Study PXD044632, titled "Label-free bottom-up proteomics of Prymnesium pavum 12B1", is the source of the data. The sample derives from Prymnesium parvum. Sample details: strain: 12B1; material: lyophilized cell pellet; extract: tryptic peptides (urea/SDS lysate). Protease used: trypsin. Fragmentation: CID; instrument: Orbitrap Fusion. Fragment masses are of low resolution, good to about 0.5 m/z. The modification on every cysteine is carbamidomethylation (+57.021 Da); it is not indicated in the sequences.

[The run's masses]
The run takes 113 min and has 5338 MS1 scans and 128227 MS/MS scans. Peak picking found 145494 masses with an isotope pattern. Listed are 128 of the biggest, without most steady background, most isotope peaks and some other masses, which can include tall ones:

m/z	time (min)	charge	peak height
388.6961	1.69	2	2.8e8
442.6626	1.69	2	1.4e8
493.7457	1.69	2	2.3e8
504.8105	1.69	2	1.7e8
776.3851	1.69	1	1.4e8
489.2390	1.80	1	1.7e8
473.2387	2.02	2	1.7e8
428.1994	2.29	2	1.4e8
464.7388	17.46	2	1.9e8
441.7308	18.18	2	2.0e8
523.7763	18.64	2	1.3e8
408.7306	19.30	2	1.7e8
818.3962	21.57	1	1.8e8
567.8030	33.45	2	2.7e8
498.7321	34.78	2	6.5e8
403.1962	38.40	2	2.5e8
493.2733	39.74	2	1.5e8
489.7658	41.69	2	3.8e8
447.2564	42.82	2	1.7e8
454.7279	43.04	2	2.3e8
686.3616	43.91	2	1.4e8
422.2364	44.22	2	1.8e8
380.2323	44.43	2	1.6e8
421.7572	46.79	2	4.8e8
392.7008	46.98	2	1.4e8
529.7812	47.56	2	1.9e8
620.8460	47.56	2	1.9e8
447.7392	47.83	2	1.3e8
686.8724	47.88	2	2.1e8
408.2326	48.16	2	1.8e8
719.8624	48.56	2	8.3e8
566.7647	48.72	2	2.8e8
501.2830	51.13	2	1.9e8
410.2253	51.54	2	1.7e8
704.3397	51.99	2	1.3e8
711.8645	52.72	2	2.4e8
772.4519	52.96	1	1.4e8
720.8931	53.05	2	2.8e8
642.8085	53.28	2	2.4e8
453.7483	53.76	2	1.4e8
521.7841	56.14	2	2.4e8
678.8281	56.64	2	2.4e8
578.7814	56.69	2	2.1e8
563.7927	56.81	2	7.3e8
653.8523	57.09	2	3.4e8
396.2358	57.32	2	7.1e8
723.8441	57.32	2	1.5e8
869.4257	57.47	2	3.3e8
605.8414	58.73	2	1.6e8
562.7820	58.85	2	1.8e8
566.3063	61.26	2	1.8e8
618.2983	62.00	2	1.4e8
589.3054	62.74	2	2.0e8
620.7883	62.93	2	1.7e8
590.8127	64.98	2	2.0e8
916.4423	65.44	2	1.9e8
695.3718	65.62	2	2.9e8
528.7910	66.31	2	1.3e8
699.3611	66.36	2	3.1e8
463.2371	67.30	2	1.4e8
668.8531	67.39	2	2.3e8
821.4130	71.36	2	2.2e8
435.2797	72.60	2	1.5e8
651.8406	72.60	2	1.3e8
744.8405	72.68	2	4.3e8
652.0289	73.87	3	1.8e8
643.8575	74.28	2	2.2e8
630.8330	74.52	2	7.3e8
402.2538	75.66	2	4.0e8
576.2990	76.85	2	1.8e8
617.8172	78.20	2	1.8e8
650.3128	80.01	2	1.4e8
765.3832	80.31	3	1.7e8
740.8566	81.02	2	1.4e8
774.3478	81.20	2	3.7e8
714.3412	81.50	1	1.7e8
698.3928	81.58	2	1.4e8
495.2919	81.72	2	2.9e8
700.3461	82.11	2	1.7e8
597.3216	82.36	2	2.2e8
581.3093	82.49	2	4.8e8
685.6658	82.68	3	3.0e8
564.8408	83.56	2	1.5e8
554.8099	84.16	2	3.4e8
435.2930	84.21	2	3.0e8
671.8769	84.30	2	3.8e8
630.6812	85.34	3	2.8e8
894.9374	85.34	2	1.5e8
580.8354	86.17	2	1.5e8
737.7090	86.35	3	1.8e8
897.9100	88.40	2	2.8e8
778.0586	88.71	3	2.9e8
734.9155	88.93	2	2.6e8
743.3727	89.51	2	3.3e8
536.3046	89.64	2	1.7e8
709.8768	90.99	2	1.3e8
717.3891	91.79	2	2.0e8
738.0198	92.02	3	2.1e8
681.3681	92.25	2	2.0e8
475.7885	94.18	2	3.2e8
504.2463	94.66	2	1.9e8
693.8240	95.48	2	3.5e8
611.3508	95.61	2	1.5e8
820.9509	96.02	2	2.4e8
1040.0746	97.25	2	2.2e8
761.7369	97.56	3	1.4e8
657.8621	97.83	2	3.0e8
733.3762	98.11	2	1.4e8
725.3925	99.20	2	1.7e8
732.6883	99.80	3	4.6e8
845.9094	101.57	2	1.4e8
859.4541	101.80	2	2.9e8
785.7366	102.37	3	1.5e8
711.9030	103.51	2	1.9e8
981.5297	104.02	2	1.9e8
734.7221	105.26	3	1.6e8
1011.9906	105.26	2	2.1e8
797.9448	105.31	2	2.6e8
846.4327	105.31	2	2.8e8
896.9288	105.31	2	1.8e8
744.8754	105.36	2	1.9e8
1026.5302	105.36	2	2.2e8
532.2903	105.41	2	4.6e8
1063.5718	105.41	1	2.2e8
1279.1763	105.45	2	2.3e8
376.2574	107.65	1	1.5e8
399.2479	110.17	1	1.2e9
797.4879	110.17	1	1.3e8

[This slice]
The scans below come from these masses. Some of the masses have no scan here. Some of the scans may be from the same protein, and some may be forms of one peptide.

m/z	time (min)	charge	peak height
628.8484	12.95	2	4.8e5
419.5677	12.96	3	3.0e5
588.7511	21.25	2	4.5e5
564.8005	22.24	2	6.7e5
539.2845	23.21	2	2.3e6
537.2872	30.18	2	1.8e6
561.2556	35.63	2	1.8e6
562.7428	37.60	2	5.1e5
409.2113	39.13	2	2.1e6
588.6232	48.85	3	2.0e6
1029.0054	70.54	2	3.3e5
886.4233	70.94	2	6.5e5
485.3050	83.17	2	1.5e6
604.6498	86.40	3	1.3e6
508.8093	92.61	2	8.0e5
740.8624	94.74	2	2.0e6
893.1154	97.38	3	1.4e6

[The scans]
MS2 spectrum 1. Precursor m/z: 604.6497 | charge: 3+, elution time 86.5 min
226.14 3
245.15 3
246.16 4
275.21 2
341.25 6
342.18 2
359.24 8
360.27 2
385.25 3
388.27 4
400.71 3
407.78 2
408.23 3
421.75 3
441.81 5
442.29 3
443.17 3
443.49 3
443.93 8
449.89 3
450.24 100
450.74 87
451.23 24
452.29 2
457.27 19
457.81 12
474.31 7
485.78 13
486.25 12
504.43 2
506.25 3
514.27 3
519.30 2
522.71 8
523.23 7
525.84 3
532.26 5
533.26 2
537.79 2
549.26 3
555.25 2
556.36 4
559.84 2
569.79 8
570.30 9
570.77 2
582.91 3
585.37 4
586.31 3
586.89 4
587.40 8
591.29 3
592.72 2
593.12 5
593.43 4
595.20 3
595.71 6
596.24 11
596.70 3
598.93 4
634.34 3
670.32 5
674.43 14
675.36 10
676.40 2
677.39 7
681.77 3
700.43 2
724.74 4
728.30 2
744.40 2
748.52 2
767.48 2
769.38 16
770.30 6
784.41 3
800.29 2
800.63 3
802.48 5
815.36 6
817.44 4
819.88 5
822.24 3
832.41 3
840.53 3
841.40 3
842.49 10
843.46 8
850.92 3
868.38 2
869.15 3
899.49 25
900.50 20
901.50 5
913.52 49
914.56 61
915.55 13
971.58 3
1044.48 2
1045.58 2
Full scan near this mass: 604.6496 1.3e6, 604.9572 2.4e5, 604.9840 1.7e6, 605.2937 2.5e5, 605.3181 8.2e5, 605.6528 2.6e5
Match: ITHVPFFAPQAEDLAR (confidence 0.99)
From: TIR domain-containing protein (AB1Y20_009135, A0AB34K170)
Fragment ions:
  450.24 y8(2+)
  913.52 b8
  899.49 y8
  457.27 b8(2+) or y4-NH3
  674.43 y6
  485.78 y9(2+)
  596.24 b11-H2O(2+)
  842.49 b7
  570.30 b10(2+)
  359.24 y3
  474.31 y4
  677.39 b6-H2O
  802.48 y7
  246.16 y2
  585.37 y5-H2O
  360.27 y3+i

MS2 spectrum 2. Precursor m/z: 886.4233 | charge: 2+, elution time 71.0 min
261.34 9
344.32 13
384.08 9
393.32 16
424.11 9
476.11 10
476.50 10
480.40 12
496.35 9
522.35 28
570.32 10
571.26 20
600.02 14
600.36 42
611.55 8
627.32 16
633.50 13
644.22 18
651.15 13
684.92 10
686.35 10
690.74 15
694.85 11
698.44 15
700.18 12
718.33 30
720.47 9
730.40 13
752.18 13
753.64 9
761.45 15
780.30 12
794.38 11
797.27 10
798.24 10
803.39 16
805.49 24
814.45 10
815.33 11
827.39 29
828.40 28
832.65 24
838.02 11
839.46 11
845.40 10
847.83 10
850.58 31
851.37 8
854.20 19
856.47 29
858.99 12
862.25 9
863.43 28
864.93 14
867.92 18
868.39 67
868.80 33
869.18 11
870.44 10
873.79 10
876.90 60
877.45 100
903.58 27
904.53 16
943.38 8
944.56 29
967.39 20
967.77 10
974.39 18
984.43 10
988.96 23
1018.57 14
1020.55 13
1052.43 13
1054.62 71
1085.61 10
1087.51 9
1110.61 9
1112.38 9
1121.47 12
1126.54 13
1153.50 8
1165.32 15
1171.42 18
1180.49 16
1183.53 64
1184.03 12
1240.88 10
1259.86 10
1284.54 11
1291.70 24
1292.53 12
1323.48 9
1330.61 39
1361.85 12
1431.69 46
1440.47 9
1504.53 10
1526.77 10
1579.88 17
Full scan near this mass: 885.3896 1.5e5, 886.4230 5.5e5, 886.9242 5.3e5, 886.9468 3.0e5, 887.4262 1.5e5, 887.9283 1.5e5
Match: IVQTFESSQTEEFAR (confidence 0.99)
From: Ribosome assembly factor mrt4 (AB1Y20_014241, A0AB34IH36)
Fragment ions:
  877.45 parent-H2O(2+)
  1054.62 y9
  1183.53 y10
  1431.69 y12
  1330.61 y11
  718.33 b6
  522.35 y4
  863.43 y7-NH3
  805.49 b7
  967.39 y8
  571.26 b5-H2O
  393.32 y3
  1020.55 b9
  651.15 y5
  1121.47 b10
  1526.77 b13

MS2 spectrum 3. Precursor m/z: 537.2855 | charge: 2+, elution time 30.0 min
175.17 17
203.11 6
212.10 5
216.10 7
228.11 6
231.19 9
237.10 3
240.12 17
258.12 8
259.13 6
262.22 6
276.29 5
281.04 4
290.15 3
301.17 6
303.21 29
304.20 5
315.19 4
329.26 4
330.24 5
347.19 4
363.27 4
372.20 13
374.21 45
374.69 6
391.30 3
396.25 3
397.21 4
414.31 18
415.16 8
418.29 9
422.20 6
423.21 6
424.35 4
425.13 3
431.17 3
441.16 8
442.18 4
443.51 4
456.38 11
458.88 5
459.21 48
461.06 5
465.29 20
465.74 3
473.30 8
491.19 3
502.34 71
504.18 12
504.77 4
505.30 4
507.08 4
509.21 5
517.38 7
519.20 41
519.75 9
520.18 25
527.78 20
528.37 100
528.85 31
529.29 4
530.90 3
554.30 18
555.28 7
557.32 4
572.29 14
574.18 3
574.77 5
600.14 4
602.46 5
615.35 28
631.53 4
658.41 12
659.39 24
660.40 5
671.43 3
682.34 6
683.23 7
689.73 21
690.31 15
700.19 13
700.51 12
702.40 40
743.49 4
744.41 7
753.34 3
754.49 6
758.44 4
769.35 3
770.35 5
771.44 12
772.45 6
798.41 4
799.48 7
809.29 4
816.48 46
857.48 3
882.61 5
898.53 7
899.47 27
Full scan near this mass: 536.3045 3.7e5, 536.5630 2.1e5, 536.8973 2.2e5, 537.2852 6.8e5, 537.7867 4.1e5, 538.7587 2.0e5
Match: GSINSLQAQR (confidence 0.99)
From: TIR domain-containing protein (AB1Y20_009135, A0AB34K170)
Fragment ions:
  528.37 parent-H2O(2+)
  502.34 y4
  459.21 b5
  816.48 y7
  374.21 y3
  702.40 y6
  303.21 y2
  615.35 y5
  899.47 b9
  465.29 y8(2+)
  554.30 b6-H2O
  240.12 b3-H2O
  175.17 y1
  572.29 b6
  372.20 b4
  700.51 b7
  771.44 b8
  456.38 y8-H2O(2+)
  441.16 b5-H2O
  258.12 b3
  682.34 b7-H2O
  772.45 b8+i
  798.41 y7-H2O

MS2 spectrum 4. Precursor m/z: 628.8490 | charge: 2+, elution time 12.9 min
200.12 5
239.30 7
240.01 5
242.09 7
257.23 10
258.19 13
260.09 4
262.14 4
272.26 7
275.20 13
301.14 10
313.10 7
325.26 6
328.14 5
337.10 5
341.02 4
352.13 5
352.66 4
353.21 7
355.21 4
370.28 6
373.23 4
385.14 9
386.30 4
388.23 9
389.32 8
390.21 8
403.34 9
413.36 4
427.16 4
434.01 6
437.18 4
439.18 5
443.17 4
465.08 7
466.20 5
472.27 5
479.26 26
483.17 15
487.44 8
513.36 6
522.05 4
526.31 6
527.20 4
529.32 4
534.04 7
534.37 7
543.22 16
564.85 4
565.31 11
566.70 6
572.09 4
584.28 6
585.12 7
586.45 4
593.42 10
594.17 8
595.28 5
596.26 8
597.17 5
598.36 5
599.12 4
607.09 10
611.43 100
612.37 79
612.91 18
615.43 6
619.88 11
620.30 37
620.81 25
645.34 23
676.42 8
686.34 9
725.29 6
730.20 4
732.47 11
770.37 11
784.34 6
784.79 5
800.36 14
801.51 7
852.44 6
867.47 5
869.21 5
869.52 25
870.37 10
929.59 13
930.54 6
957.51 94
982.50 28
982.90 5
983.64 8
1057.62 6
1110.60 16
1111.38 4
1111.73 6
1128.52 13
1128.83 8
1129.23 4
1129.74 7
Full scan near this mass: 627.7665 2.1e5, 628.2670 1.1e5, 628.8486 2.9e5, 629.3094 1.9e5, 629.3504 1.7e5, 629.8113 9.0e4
Match: KAQENAQVLQK (confidence 0.99)
From: Methyl-accepting transducer domain-containing protein (AB1Y20_018747, A0AB34JR13)
Fragment ions:
  620.30 parent-H2O(2+)
  982.50 b9
  869.52 b8
  1110.60 b10
  800.36 y7
  929.59 y8
  258.19 y2-NH3
  1128.52 y10
  275.20 y2
  770.37 b7
  257.23 y2-H2O
  870.37 b8+i
  388.23 y3
  686.34 y6
  487.44 y4
  801.51 y7+i
  852.44 b8-NH3
  1057.62 y9
  930.54 y8+i
  615.43 y5
  370.28 y3-H2O
  200.12 b2
  439.18 b4-H2O
  328.14 b3

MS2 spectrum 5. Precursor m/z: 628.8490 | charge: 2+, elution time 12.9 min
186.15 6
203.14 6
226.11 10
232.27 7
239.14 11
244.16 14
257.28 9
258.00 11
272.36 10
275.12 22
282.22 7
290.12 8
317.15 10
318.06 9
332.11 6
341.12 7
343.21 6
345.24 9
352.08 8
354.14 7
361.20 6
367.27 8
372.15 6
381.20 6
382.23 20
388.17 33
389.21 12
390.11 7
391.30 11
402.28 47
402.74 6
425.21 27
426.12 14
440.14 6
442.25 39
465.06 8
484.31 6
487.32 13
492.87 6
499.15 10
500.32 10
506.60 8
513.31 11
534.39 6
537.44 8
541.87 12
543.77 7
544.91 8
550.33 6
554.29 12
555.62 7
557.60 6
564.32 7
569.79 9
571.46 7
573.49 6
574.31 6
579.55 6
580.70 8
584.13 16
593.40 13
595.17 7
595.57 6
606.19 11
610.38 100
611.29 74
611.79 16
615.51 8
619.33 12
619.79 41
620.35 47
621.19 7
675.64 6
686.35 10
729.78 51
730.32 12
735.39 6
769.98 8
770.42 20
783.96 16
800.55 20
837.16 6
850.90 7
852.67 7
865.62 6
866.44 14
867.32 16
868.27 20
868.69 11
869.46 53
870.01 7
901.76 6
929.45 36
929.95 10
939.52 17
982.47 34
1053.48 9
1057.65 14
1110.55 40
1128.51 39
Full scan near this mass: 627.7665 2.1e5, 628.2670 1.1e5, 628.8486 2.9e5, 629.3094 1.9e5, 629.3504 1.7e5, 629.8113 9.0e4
Same precursor as scan 4 and at about the same time. Shared peaks include that scan's y2, y3, y4, y6, y7, y8, y9 and y10.
Match: KAQENAQVLQK (confidence 0.99)
From: Methyl-accepting transducer domain-containing protein (AB1Y20_018747, A0AB34JR13)
Fragment ions:
  869.46 b8
  619.79 parent-H2O(2+)
  1110.55 b10
  1128.51 y10
  929.45 y8
  982.47 b9
  388.17 y3
  275.12 y2
  800.55 y7
  770.42 b7
  1057.65 y9
  487.32 y4
  554.29 b5-NH3
  389.21 y3+i
  686.35 y6
  440.14 b4-NH3

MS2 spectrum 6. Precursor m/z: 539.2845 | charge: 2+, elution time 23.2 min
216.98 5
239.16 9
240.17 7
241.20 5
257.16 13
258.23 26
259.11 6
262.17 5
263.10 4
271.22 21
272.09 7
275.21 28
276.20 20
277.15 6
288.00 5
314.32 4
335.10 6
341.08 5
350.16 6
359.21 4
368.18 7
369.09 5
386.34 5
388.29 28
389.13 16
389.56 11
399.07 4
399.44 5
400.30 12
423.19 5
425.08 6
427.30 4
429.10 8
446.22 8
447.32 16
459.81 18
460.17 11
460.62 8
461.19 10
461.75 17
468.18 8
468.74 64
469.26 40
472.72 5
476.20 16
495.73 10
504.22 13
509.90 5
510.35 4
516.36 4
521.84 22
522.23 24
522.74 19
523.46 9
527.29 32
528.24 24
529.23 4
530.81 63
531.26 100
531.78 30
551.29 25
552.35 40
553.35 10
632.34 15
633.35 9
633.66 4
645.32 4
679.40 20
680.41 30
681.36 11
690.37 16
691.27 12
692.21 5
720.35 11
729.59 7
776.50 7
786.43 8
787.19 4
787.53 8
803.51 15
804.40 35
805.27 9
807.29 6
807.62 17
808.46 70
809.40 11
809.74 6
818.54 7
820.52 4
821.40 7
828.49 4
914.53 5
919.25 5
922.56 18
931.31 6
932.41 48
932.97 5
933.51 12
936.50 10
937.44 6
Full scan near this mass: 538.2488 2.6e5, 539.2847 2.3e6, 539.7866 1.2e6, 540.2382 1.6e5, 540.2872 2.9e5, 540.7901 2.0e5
Match: AAQQQYLQK (confidence 0.99)
From: Eukaryotic translation initiation factor 3 subunit H (AB1Y20_008616, A0AB34IRS1)
Fragment ions:
  531.26 parent-NH3(2+)
  468.74 y7(2+)
  527.29 b5
  275.21 y2
  388.29 y3
  551.29 y4
  271.22 b3
  679.40 y5
  690.37 b6
  803.51 b7
  257.16 y2-H2O
  786.43 b7-NH3
  914.53 b8-NH3
  510.35 b5-NH3

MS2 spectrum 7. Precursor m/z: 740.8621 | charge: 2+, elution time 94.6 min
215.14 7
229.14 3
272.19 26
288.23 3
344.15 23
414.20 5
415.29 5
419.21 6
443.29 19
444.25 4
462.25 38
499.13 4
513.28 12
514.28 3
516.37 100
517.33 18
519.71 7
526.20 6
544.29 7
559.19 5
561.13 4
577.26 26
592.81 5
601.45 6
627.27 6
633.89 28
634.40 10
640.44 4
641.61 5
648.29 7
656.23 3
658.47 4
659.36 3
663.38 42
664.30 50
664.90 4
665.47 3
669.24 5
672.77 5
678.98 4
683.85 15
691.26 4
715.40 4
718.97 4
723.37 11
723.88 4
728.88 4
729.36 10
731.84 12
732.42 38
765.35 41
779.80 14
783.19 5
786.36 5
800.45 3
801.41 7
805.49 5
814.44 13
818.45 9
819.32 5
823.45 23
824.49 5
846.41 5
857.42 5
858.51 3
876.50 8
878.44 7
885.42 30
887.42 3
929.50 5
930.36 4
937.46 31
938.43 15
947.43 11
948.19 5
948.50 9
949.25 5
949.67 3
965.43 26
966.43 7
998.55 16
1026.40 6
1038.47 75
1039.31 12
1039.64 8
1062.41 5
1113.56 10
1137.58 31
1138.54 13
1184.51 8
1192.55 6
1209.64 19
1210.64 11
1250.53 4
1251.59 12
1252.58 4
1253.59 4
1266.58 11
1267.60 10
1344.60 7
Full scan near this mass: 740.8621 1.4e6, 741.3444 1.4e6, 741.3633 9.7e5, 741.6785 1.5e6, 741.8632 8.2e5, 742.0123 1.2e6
Match: TLEVTNCFPFPR (confidence 0.99)
From: Eukaryotic translation initiation factor 3 subunit H (AB1Y20_008616, A0AB34IRS1)
Fragment ions:
  516.37 y4
  1038.47 y8
  663.38 y5
  937.46 y7
  1137.58 y9
  633.89 y10(2+)
  965.43 b8
  272.19 y2
  823.45 y6
  344.15 b3
  443.29 b4
  1209.64 b10
  517.33 y4+i
  938.43 y7+i
  1138.54 y9+i
  1039.31 y8+i
  731.84 parent-H2O(2+)
  1210.64 b10+i
  947.43 b8-H2O
  1266.58 y10
  1267.60 y10+i
  818.45 b7
  544.29 b5
  215.14 b2
  966.43 b8+i
  801.41 b7-NH3
  419.21 y3
  1192.55 b10-NH3
  415.29 a4
  819.32 b7+i
  824.49 y6+i
  640.44 b6-H2O
  444.25 b4+i
  658.47 b6
  800.45 b7-H2O

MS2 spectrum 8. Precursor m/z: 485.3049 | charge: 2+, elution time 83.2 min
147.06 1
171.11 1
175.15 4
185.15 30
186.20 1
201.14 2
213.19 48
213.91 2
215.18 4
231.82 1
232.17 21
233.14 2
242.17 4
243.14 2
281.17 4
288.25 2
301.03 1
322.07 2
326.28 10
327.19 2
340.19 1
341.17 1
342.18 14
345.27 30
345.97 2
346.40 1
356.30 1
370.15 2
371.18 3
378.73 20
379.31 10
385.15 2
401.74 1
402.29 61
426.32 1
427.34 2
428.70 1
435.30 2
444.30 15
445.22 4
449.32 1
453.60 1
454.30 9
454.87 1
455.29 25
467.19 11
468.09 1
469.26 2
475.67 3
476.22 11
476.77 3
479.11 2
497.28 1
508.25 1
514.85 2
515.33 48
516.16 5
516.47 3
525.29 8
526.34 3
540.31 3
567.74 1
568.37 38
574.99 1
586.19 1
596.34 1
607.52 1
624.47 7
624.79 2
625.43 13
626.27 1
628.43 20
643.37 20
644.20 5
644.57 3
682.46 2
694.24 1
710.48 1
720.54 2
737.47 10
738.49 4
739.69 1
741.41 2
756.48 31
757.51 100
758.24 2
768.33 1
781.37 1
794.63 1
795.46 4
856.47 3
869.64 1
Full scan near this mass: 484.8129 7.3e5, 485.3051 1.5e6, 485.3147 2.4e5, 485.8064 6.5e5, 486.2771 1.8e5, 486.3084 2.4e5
Match: LVELIGGLR (confidence 0.99)
From: TIR domain-containing protein (AB1Y20_009135, A0AB34K170)
Fragment ions:
  757.51 y7
  402.29 y4
  213.19 b2
  515.33 y5
  568.37 b5
  185.15 a2
  345.27 y3
  455.29 b4
  628.43 y6
  342.18 b3
  625.43 b6
  476.22 parent-H2O(2+)
  379.31 y7(2+)
  516.16 y5+i
  175.15 y1
  795.46 b8
  856.47 y8
  288.25 y2
  385.15 y4-NH3
  626.27 b6+i

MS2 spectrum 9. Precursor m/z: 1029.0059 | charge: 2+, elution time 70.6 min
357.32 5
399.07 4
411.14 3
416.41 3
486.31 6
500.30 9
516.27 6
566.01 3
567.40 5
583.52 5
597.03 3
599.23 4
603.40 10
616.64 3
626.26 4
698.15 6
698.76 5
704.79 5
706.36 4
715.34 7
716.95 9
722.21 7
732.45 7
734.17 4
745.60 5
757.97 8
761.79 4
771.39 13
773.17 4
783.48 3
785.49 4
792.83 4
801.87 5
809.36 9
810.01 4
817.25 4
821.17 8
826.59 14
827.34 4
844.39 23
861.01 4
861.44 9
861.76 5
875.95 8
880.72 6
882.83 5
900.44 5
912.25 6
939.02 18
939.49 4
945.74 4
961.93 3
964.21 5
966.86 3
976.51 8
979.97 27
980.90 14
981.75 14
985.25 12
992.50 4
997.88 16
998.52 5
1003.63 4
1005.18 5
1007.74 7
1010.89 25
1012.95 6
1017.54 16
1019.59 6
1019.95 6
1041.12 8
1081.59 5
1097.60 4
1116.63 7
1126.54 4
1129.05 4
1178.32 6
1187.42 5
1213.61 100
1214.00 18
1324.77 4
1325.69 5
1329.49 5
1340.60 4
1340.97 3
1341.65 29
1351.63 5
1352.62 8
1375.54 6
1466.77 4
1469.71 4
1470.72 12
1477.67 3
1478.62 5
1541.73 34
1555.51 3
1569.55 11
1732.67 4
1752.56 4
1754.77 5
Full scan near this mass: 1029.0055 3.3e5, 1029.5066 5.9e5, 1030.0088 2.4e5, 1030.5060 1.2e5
Match: TDSLVAEQPVGVEETAQGAR (confidence 0.99)
From: inosine/xanthosine triphosphatase (AB1Y20_004821, A0AB34IX86)
Fragment ions:
  1213.61 y12
  1541.73 y15
  1341.65 y13
  844.39 b8
  1017.54 y10
  771.39 y15(2+)
  1470.72 y14
  603.40 y6
  861.44 y8
  500.30 y10-H2O(2+)
  821.17 y16(2+)
  1116.63 y11
  715.34 y7-NH3
  732.45 y7
  516.27 b5
  1325.69 b13
  1754.77 b17
  827.34 b8-NH3
  1097.60 b11

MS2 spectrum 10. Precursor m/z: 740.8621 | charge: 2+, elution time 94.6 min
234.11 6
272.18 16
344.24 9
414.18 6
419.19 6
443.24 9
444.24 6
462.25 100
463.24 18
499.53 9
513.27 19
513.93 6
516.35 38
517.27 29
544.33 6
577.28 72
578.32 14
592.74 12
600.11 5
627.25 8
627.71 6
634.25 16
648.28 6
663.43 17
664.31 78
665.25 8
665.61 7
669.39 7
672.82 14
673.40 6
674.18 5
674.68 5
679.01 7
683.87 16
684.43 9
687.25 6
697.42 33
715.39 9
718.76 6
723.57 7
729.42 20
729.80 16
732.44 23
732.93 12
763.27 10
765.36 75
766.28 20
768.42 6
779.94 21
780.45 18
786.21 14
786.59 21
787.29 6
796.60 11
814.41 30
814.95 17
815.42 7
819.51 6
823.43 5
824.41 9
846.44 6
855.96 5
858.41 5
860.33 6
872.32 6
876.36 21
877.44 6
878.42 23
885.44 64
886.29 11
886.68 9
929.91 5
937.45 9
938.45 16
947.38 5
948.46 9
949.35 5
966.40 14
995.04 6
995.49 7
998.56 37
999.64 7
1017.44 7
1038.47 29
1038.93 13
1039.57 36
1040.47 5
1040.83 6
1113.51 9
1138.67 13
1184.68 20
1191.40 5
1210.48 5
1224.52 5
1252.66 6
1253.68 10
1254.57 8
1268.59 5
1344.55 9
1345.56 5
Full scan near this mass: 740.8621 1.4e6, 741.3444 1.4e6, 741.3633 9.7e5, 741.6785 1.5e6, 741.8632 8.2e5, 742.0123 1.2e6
The same precursor as scan 7 and at about the same time. Shared peaks include scan 7's b5, y2, y3, y4, y5, y6, y7 and y8.
Match: TLEVTNCFPFPR (confidence 0.90)
From: Eukaryotic translation initiation factor 3 subunit H (AB1Y20_008616, A0AB34IRS1)
Fragment ions:
  516.35 y4
  1038.47 y8
  663.43 y5
  272.18 y2
  344.24 b3
  948.46 b8-NH3
  937.45 y7
  443.24 b4
  544.33 b5
  419.19 y3
  823.43 y6
  949.35 b8-NH3+i
  947.38 b8-H2O

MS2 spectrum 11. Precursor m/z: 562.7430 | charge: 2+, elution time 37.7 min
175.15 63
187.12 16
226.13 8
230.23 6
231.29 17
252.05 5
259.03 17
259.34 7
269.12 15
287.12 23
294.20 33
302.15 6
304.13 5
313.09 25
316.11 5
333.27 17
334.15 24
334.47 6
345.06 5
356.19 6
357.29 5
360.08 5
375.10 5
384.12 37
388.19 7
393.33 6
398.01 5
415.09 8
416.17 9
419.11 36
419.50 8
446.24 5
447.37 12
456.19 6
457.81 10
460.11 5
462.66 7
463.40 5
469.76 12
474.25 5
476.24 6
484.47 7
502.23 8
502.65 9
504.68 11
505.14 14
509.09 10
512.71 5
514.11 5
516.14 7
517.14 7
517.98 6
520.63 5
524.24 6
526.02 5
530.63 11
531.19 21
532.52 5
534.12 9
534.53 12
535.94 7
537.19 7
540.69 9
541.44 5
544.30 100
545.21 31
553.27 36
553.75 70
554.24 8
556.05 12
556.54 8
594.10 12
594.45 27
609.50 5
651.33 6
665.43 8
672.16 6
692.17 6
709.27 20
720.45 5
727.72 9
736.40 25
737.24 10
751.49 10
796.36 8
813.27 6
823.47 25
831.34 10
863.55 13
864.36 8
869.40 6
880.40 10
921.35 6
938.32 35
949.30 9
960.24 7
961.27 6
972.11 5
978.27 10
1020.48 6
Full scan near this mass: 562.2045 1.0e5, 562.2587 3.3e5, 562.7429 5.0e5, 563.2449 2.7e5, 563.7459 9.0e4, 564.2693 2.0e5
Match: DADNDGGSVFK (confidence 0.99)
From: TIR domain-containing protein (AB1Y20_009135, A0AB34K170)
Fragment ions:
  553.75 parent-H2O(2+)
  938.32 y9
  294.20 y2
  594.45 y6
  823.47 y8
  531.19 b5
  709.27 y7
  187.12 b2
  269.12 y5(2+)
  469.76 y9(2+)
  978.27 b10
  831.34 b9
  416.17 b4
  537.19 y5
  388.19 a4
  813.27 b9-H2O
  302.15 b3
  393.33 y3
  398.01 b4-H2O
  514.11 b5-NH3

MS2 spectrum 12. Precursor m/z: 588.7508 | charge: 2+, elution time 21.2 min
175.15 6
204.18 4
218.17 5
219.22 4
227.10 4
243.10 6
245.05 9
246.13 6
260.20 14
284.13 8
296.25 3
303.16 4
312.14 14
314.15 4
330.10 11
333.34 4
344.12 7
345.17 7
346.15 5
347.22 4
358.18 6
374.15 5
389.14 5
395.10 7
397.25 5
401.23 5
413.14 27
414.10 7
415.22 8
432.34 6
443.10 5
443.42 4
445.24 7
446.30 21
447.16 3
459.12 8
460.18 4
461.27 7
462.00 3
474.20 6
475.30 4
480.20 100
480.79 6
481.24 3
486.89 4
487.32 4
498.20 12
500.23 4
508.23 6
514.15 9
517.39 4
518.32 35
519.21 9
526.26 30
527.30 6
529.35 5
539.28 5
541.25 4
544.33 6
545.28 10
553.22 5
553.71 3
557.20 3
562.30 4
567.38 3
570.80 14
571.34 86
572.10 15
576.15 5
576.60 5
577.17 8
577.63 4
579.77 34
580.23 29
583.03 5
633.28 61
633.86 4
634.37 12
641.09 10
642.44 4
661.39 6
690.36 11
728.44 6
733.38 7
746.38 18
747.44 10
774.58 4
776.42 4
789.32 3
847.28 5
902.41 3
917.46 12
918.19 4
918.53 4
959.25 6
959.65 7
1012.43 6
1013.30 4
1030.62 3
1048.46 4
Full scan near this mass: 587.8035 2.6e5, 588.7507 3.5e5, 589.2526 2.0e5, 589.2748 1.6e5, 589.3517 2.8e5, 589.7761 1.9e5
Match: EGDELDGDQAK (confidence 0.99)
From: Ribosome assembly factor mrt4 (AB1Y20_014241, A0AB34IH36)
Fragment ions:
  633.28 y6
  518.32 y5
  579.77 parent-H2O(2+)
  526.26 b5-H2O
  413.14 b4-H2O
  746.38 y7
  747.44 y7+i
  519.21 y5+i
  284.13 b3-H2O
  461.27 y4
  414.10 b4-H2O+i
  527.30 b5-H2O+i
  959.25 b9
  1012.43 b10-H2O
  728.44 y7-H2O
  544.33 b5
  218.17 y2
  500.23 y5-H2O

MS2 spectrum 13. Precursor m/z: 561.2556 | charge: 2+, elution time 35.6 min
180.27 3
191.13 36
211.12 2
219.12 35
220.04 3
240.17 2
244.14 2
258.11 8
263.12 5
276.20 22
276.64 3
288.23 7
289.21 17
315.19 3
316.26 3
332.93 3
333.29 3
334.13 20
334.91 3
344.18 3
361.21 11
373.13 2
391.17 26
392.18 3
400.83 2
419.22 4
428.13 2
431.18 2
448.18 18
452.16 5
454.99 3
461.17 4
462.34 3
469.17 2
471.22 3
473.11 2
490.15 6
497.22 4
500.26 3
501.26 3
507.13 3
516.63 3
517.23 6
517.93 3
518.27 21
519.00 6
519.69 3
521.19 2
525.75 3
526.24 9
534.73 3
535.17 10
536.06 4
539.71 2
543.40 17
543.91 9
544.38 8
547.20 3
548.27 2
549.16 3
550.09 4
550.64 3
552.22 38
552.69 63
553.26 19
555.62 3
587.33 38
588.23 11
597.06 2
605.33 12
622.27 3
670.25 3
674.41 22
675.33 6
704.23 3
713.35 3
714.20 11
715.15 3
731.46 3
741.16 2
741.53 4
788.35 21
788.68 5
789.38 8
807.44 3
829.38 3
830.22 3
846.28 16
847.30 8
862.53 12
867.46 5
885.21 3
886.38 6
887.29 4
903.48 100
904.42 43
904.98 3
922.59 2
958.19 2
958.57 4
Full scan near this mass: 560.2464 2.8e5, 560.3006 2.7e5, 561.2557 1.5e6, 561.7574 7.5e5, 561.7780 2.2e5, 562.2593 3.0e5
Match: AFDNSPVDEK (confidence 0.99)
From: Methyl-accepting transducer domain-containing protein (AB1Y20_018747, A0AB34JR13)
Fragment ions:
  903.48 y8
  552.69 parent-H2O(2+)
  904.42 y8+i
  587.33 y5
  191.13 a2
  219.12 b2
  391.17 y3
  674.41 y6
  276.20 y2
  518.27 b5-NH3
  788.35 y7
  334.13 b3
  448.18 b4
  846.28 b8
  588.23 y5+i
  535.17 b5
  258.11 y2-H2O
  847.30 b8+i
  517.23 b5-H2O
  886.38 y8-NH3
  675.33 y6+i
  887.29 y8-NH3+i
  536.06 b5+i
  713.35 b7-H2O
  829.38 b8-NH3
  392.18 y3+i
  431.18 b4-NH3
  373.13 y3-H2O

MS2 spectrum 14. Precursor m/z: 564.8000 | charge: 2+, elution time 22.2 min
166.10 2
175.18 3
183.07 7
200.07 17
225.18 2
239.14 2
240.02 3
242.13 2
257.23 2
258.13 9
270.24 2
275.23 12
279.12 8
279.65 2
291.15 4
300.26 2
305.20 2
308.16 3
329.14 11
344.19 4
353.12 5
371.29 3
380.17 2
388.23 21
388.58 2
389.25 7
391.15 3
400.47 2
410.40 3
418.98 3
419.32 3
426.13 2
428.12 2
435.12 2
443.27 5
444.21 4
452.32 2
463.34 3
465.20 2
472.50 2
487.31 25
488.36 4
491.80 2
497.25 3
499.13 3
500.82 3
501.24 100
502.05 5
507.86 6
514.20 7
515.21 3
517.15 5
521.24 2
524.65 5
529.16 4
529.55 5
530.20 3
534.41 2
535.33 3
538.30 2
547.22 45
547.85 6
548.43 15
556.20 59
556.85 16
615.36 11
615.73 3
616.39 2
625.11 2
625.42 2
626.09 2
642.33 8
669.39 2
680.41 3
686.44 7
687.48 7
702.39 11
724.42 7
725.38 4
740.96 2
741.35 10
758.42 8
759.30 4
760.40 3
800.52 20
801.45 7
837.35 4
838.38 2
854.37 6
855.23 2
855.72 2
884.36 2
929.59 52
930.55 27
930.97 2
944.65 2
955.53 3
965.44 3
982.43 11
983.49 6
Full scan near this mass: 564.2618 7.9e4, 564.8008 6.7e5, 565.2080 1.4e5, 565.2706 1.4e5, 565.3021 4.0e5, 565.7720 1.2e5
Compared with scan 4, this peptide measures about 128.10 Da lighter. Recurring here: scan 4's y2, y3, y4, y5, y6, y7 and y8. Shifted by that mass: scan 4's b3 to 200.07 (b2 here), b7 to 642.33 (b6 here), b8 to 741.35 (b7 here), b9 to 854.37 (b8 here), b10 to 982.43 (b9 here).
Match: AQENAQVLQK (confidence 0.99)
From: Methyl-accepting transducer domain-containing protein (AB1Y20_018747, A0AB34JR13)
Fragment ions:
  556.20 parent-H2O(2+)
  929.59 y8
  930.55 y8+i
  487.31 y4
  388.23 y3
  800.52 y7
  200.07 b2
  275.23 y2
  982.43 b9
  615.36 y5
  329.14 b3
  741.35 b7
  258.13 y2-NH3
  642.33 b6
  724.42 b7-NH3
  686.44 y6
  801.45 y7+i
  183.07 b2-NH3
  514.20 b5
  983.49 b9+i
  854.37 b8
  443.27 b4
  488.36 y4+i
  725.38 b7-NH3+i
  497.25 b5-NH3
  965.44 b9-NH3
  515.21 b5+i
  426.13 b4-NH3
  669.39 y6-NH3
  855.23 b8+i

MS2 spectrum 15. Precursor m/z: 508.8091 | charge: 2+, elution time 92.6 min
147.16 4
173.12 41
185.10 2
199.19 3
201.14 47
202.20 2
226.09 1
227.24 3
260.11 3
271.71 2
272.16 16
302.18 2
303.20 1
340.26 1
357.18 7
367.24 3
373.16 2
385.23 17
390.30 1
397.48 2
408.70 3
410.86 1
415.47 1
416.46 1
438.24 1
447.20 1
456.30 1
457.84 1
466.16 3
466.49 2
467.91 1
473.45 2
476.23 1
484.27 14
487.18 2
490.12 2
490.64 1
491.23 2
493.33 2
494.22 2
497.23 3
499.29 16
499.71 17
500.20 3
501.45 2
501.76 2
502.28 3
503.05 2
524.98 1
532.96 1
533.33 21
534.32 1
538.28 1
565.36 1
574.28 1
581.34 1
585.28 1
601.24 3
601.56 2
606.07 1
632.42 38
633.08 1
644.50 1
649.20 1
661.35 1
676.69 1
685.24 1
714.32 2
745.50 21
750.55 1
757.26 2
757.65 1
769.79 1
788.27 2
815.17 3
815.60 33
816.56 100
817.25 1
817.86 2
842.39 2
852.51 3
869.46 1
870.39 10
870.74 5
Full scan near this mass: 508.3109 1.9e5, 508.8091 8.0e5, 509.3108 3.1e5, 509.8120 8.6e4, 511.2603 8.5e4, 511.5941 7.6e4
Match: SLALVCILK (confidence 0.99)
From: Ras-related GTP-binding protein (AB1Y20_016091, A0AB34K3A2)
Fragment ions:
  816.56 y7
  201.14 b2
  173.12 a2
  632.42 y5
  533.33 y4
  745.50 y6
  499.71 parent-H2O(2+)
  385.23 b4
  272.16 b3
  484.27 b5
  870.39 b8
  357.18 a4
  147.16 y1
  408.70 y7(2+)
  260.11 y2
  852.51 b8-H2O
  367.24 b4-H2O
  534.32 y4+i

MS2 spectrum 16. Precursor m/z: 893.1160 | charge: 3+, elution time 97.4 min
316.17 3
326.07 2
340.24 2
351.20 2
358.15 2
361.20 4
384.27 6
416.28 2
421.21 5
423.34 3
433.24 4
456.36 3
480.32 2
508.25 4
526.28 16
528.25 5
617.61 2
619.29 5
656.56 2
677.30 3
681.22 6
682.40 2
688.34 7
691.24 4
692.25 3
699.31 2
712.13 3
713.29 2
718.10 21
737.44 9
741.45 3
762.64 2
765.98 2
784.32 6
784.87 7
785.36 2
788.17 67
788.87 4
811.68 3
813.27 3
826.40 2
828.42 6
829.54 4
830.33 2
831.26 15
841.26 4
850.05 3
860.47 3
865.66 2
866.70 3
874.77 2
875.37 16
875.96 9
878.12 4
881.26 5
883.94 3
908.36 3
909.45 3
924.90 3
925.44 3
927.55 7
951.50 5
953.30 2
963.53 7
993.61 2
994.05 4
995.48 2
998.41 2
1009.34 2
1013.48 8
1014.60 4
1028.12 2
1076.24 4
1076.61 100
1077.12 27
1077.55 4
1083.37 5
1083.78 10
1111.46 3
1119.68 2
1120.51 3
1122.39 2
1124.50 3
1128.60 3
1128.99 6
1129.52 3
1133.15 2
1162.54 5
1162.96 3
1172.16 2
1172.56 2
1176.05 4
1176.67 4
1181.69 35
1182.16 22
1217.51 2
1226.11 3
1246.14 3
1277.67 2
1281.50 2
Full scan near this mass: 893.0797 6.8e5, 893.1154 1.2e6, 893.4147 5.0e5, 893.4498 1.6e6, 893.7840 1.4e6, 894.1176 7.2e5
Match: GEEPLPEEDLSQNNLFKPLAPPSR (confidence 0.99)
From: Eukaryotic translation initiation factor 3 subunit H (AB1Y20_008616, A0AB34IRS1)
Fragment ions:
  1076.61 y19(2+)
  788.17 y21(3+)
  1181.69 y21(2+)
  718.10 y19(3+)
  526.28 b5
  831.26 y22(3+)
  737.44 y7
  456.36 y4
  316.17 b3
  865.66 y8

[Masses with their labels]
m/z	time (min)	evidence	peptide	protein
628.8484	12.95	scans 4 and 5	KAQENAQVLQK	Methyl-accepting transducer domain-containing protein (A0AB34JR13)
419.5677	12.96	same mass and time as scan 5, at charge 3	KAQENAQVLQK	Methyl-accepting transducer domain-containing protein (A0AB34JR13)
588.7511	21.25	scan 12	EGDELDGDQAK	Ribosome assembly factor mrt4 (A0AB34IH36)
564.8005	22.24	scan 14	AQENAQVLQK	Methyl-accepting transducer domain-containing protein (A0AB34JR13)
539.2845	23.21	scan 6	AAQQQYLQK	Eukaryotic translation initiation factor 3 subunit H (A0AB34IRS1)
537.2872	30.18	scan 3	GSINSLQAQR	TIR domain-containing protein (A0AB34K170)
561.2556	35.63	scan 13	AFDNSPVDEK	Methyl-accepting transducer domain-containing protein (A0AB34JR13)
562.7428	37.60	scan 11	DADNDGGSVFK	TIR domain-containing protein (A0AB34K170)
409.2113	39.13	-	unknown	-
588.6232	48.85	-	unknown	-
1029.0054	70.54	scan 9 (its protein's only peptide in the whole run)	TDSLVAEQPVGVEETAQGAR	inosine/xanthosine triphosphatase (A0AB34IX86) (rests on one peptide)
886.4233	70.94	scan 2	IVQTFESSQTEEFAR	Ribosome assembly factor mrt4 (A0AB34IH36)
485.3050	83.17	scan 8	LVELIGGLR	TIR domain-containing protein (A0AB34K170)
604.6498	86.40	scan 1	ITHVPFFAPQAEDLAR	TIR domain-containing protein (A0AB34K170)
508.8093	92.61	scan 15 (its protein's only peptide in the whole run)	SLALVCILK	Ras-related GTP-binding protein (A0AB34K3A2) (rests on one peptide)
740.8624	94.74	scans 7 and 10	TLEVTNCFPFPR	Eukaryotic translation initiation factor 3 subunit H (A0AB34IRS1)
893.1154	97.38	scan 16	GEEPLPEEDLSQNNLFKPLAPPSR	Eukaryotic translation initiation factor 3 subunit H (A0AB34IRS1)

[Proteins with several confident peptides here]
- Scans 1, 3, 8 and 11: 4 peptides of TIR domain-containing protein (AB1Y20_009135, A0AB34K170). These scans cover residues 209-224, 253-261, 270-280 and 631-640 of its 774 residues.
- Scans 2 and 12: 2 peptides of Ribosome assembly factor mrt4 (AB1Y20_014241, A0AB34IH36). These scans cover residues 113-127 and 179-189 of its 219 residues.
- Scans 4, 5, 13 and 14: 3 peptides of Methyl-accepting transducer domain-containing protein (AB1Y20_018747, A0AB34JR13). These scans cover residues 195-205 and 225-234 of its 1153 residues.
- Scans 6, 7, 10 and 16: 3 peptides of Eukaryotic translation initiation factor 3 subunit H (AB1Y20_008616, A0AB34IRS1). These scans cover residues 48-59, 254-262 and 274-297 of its 334 residues.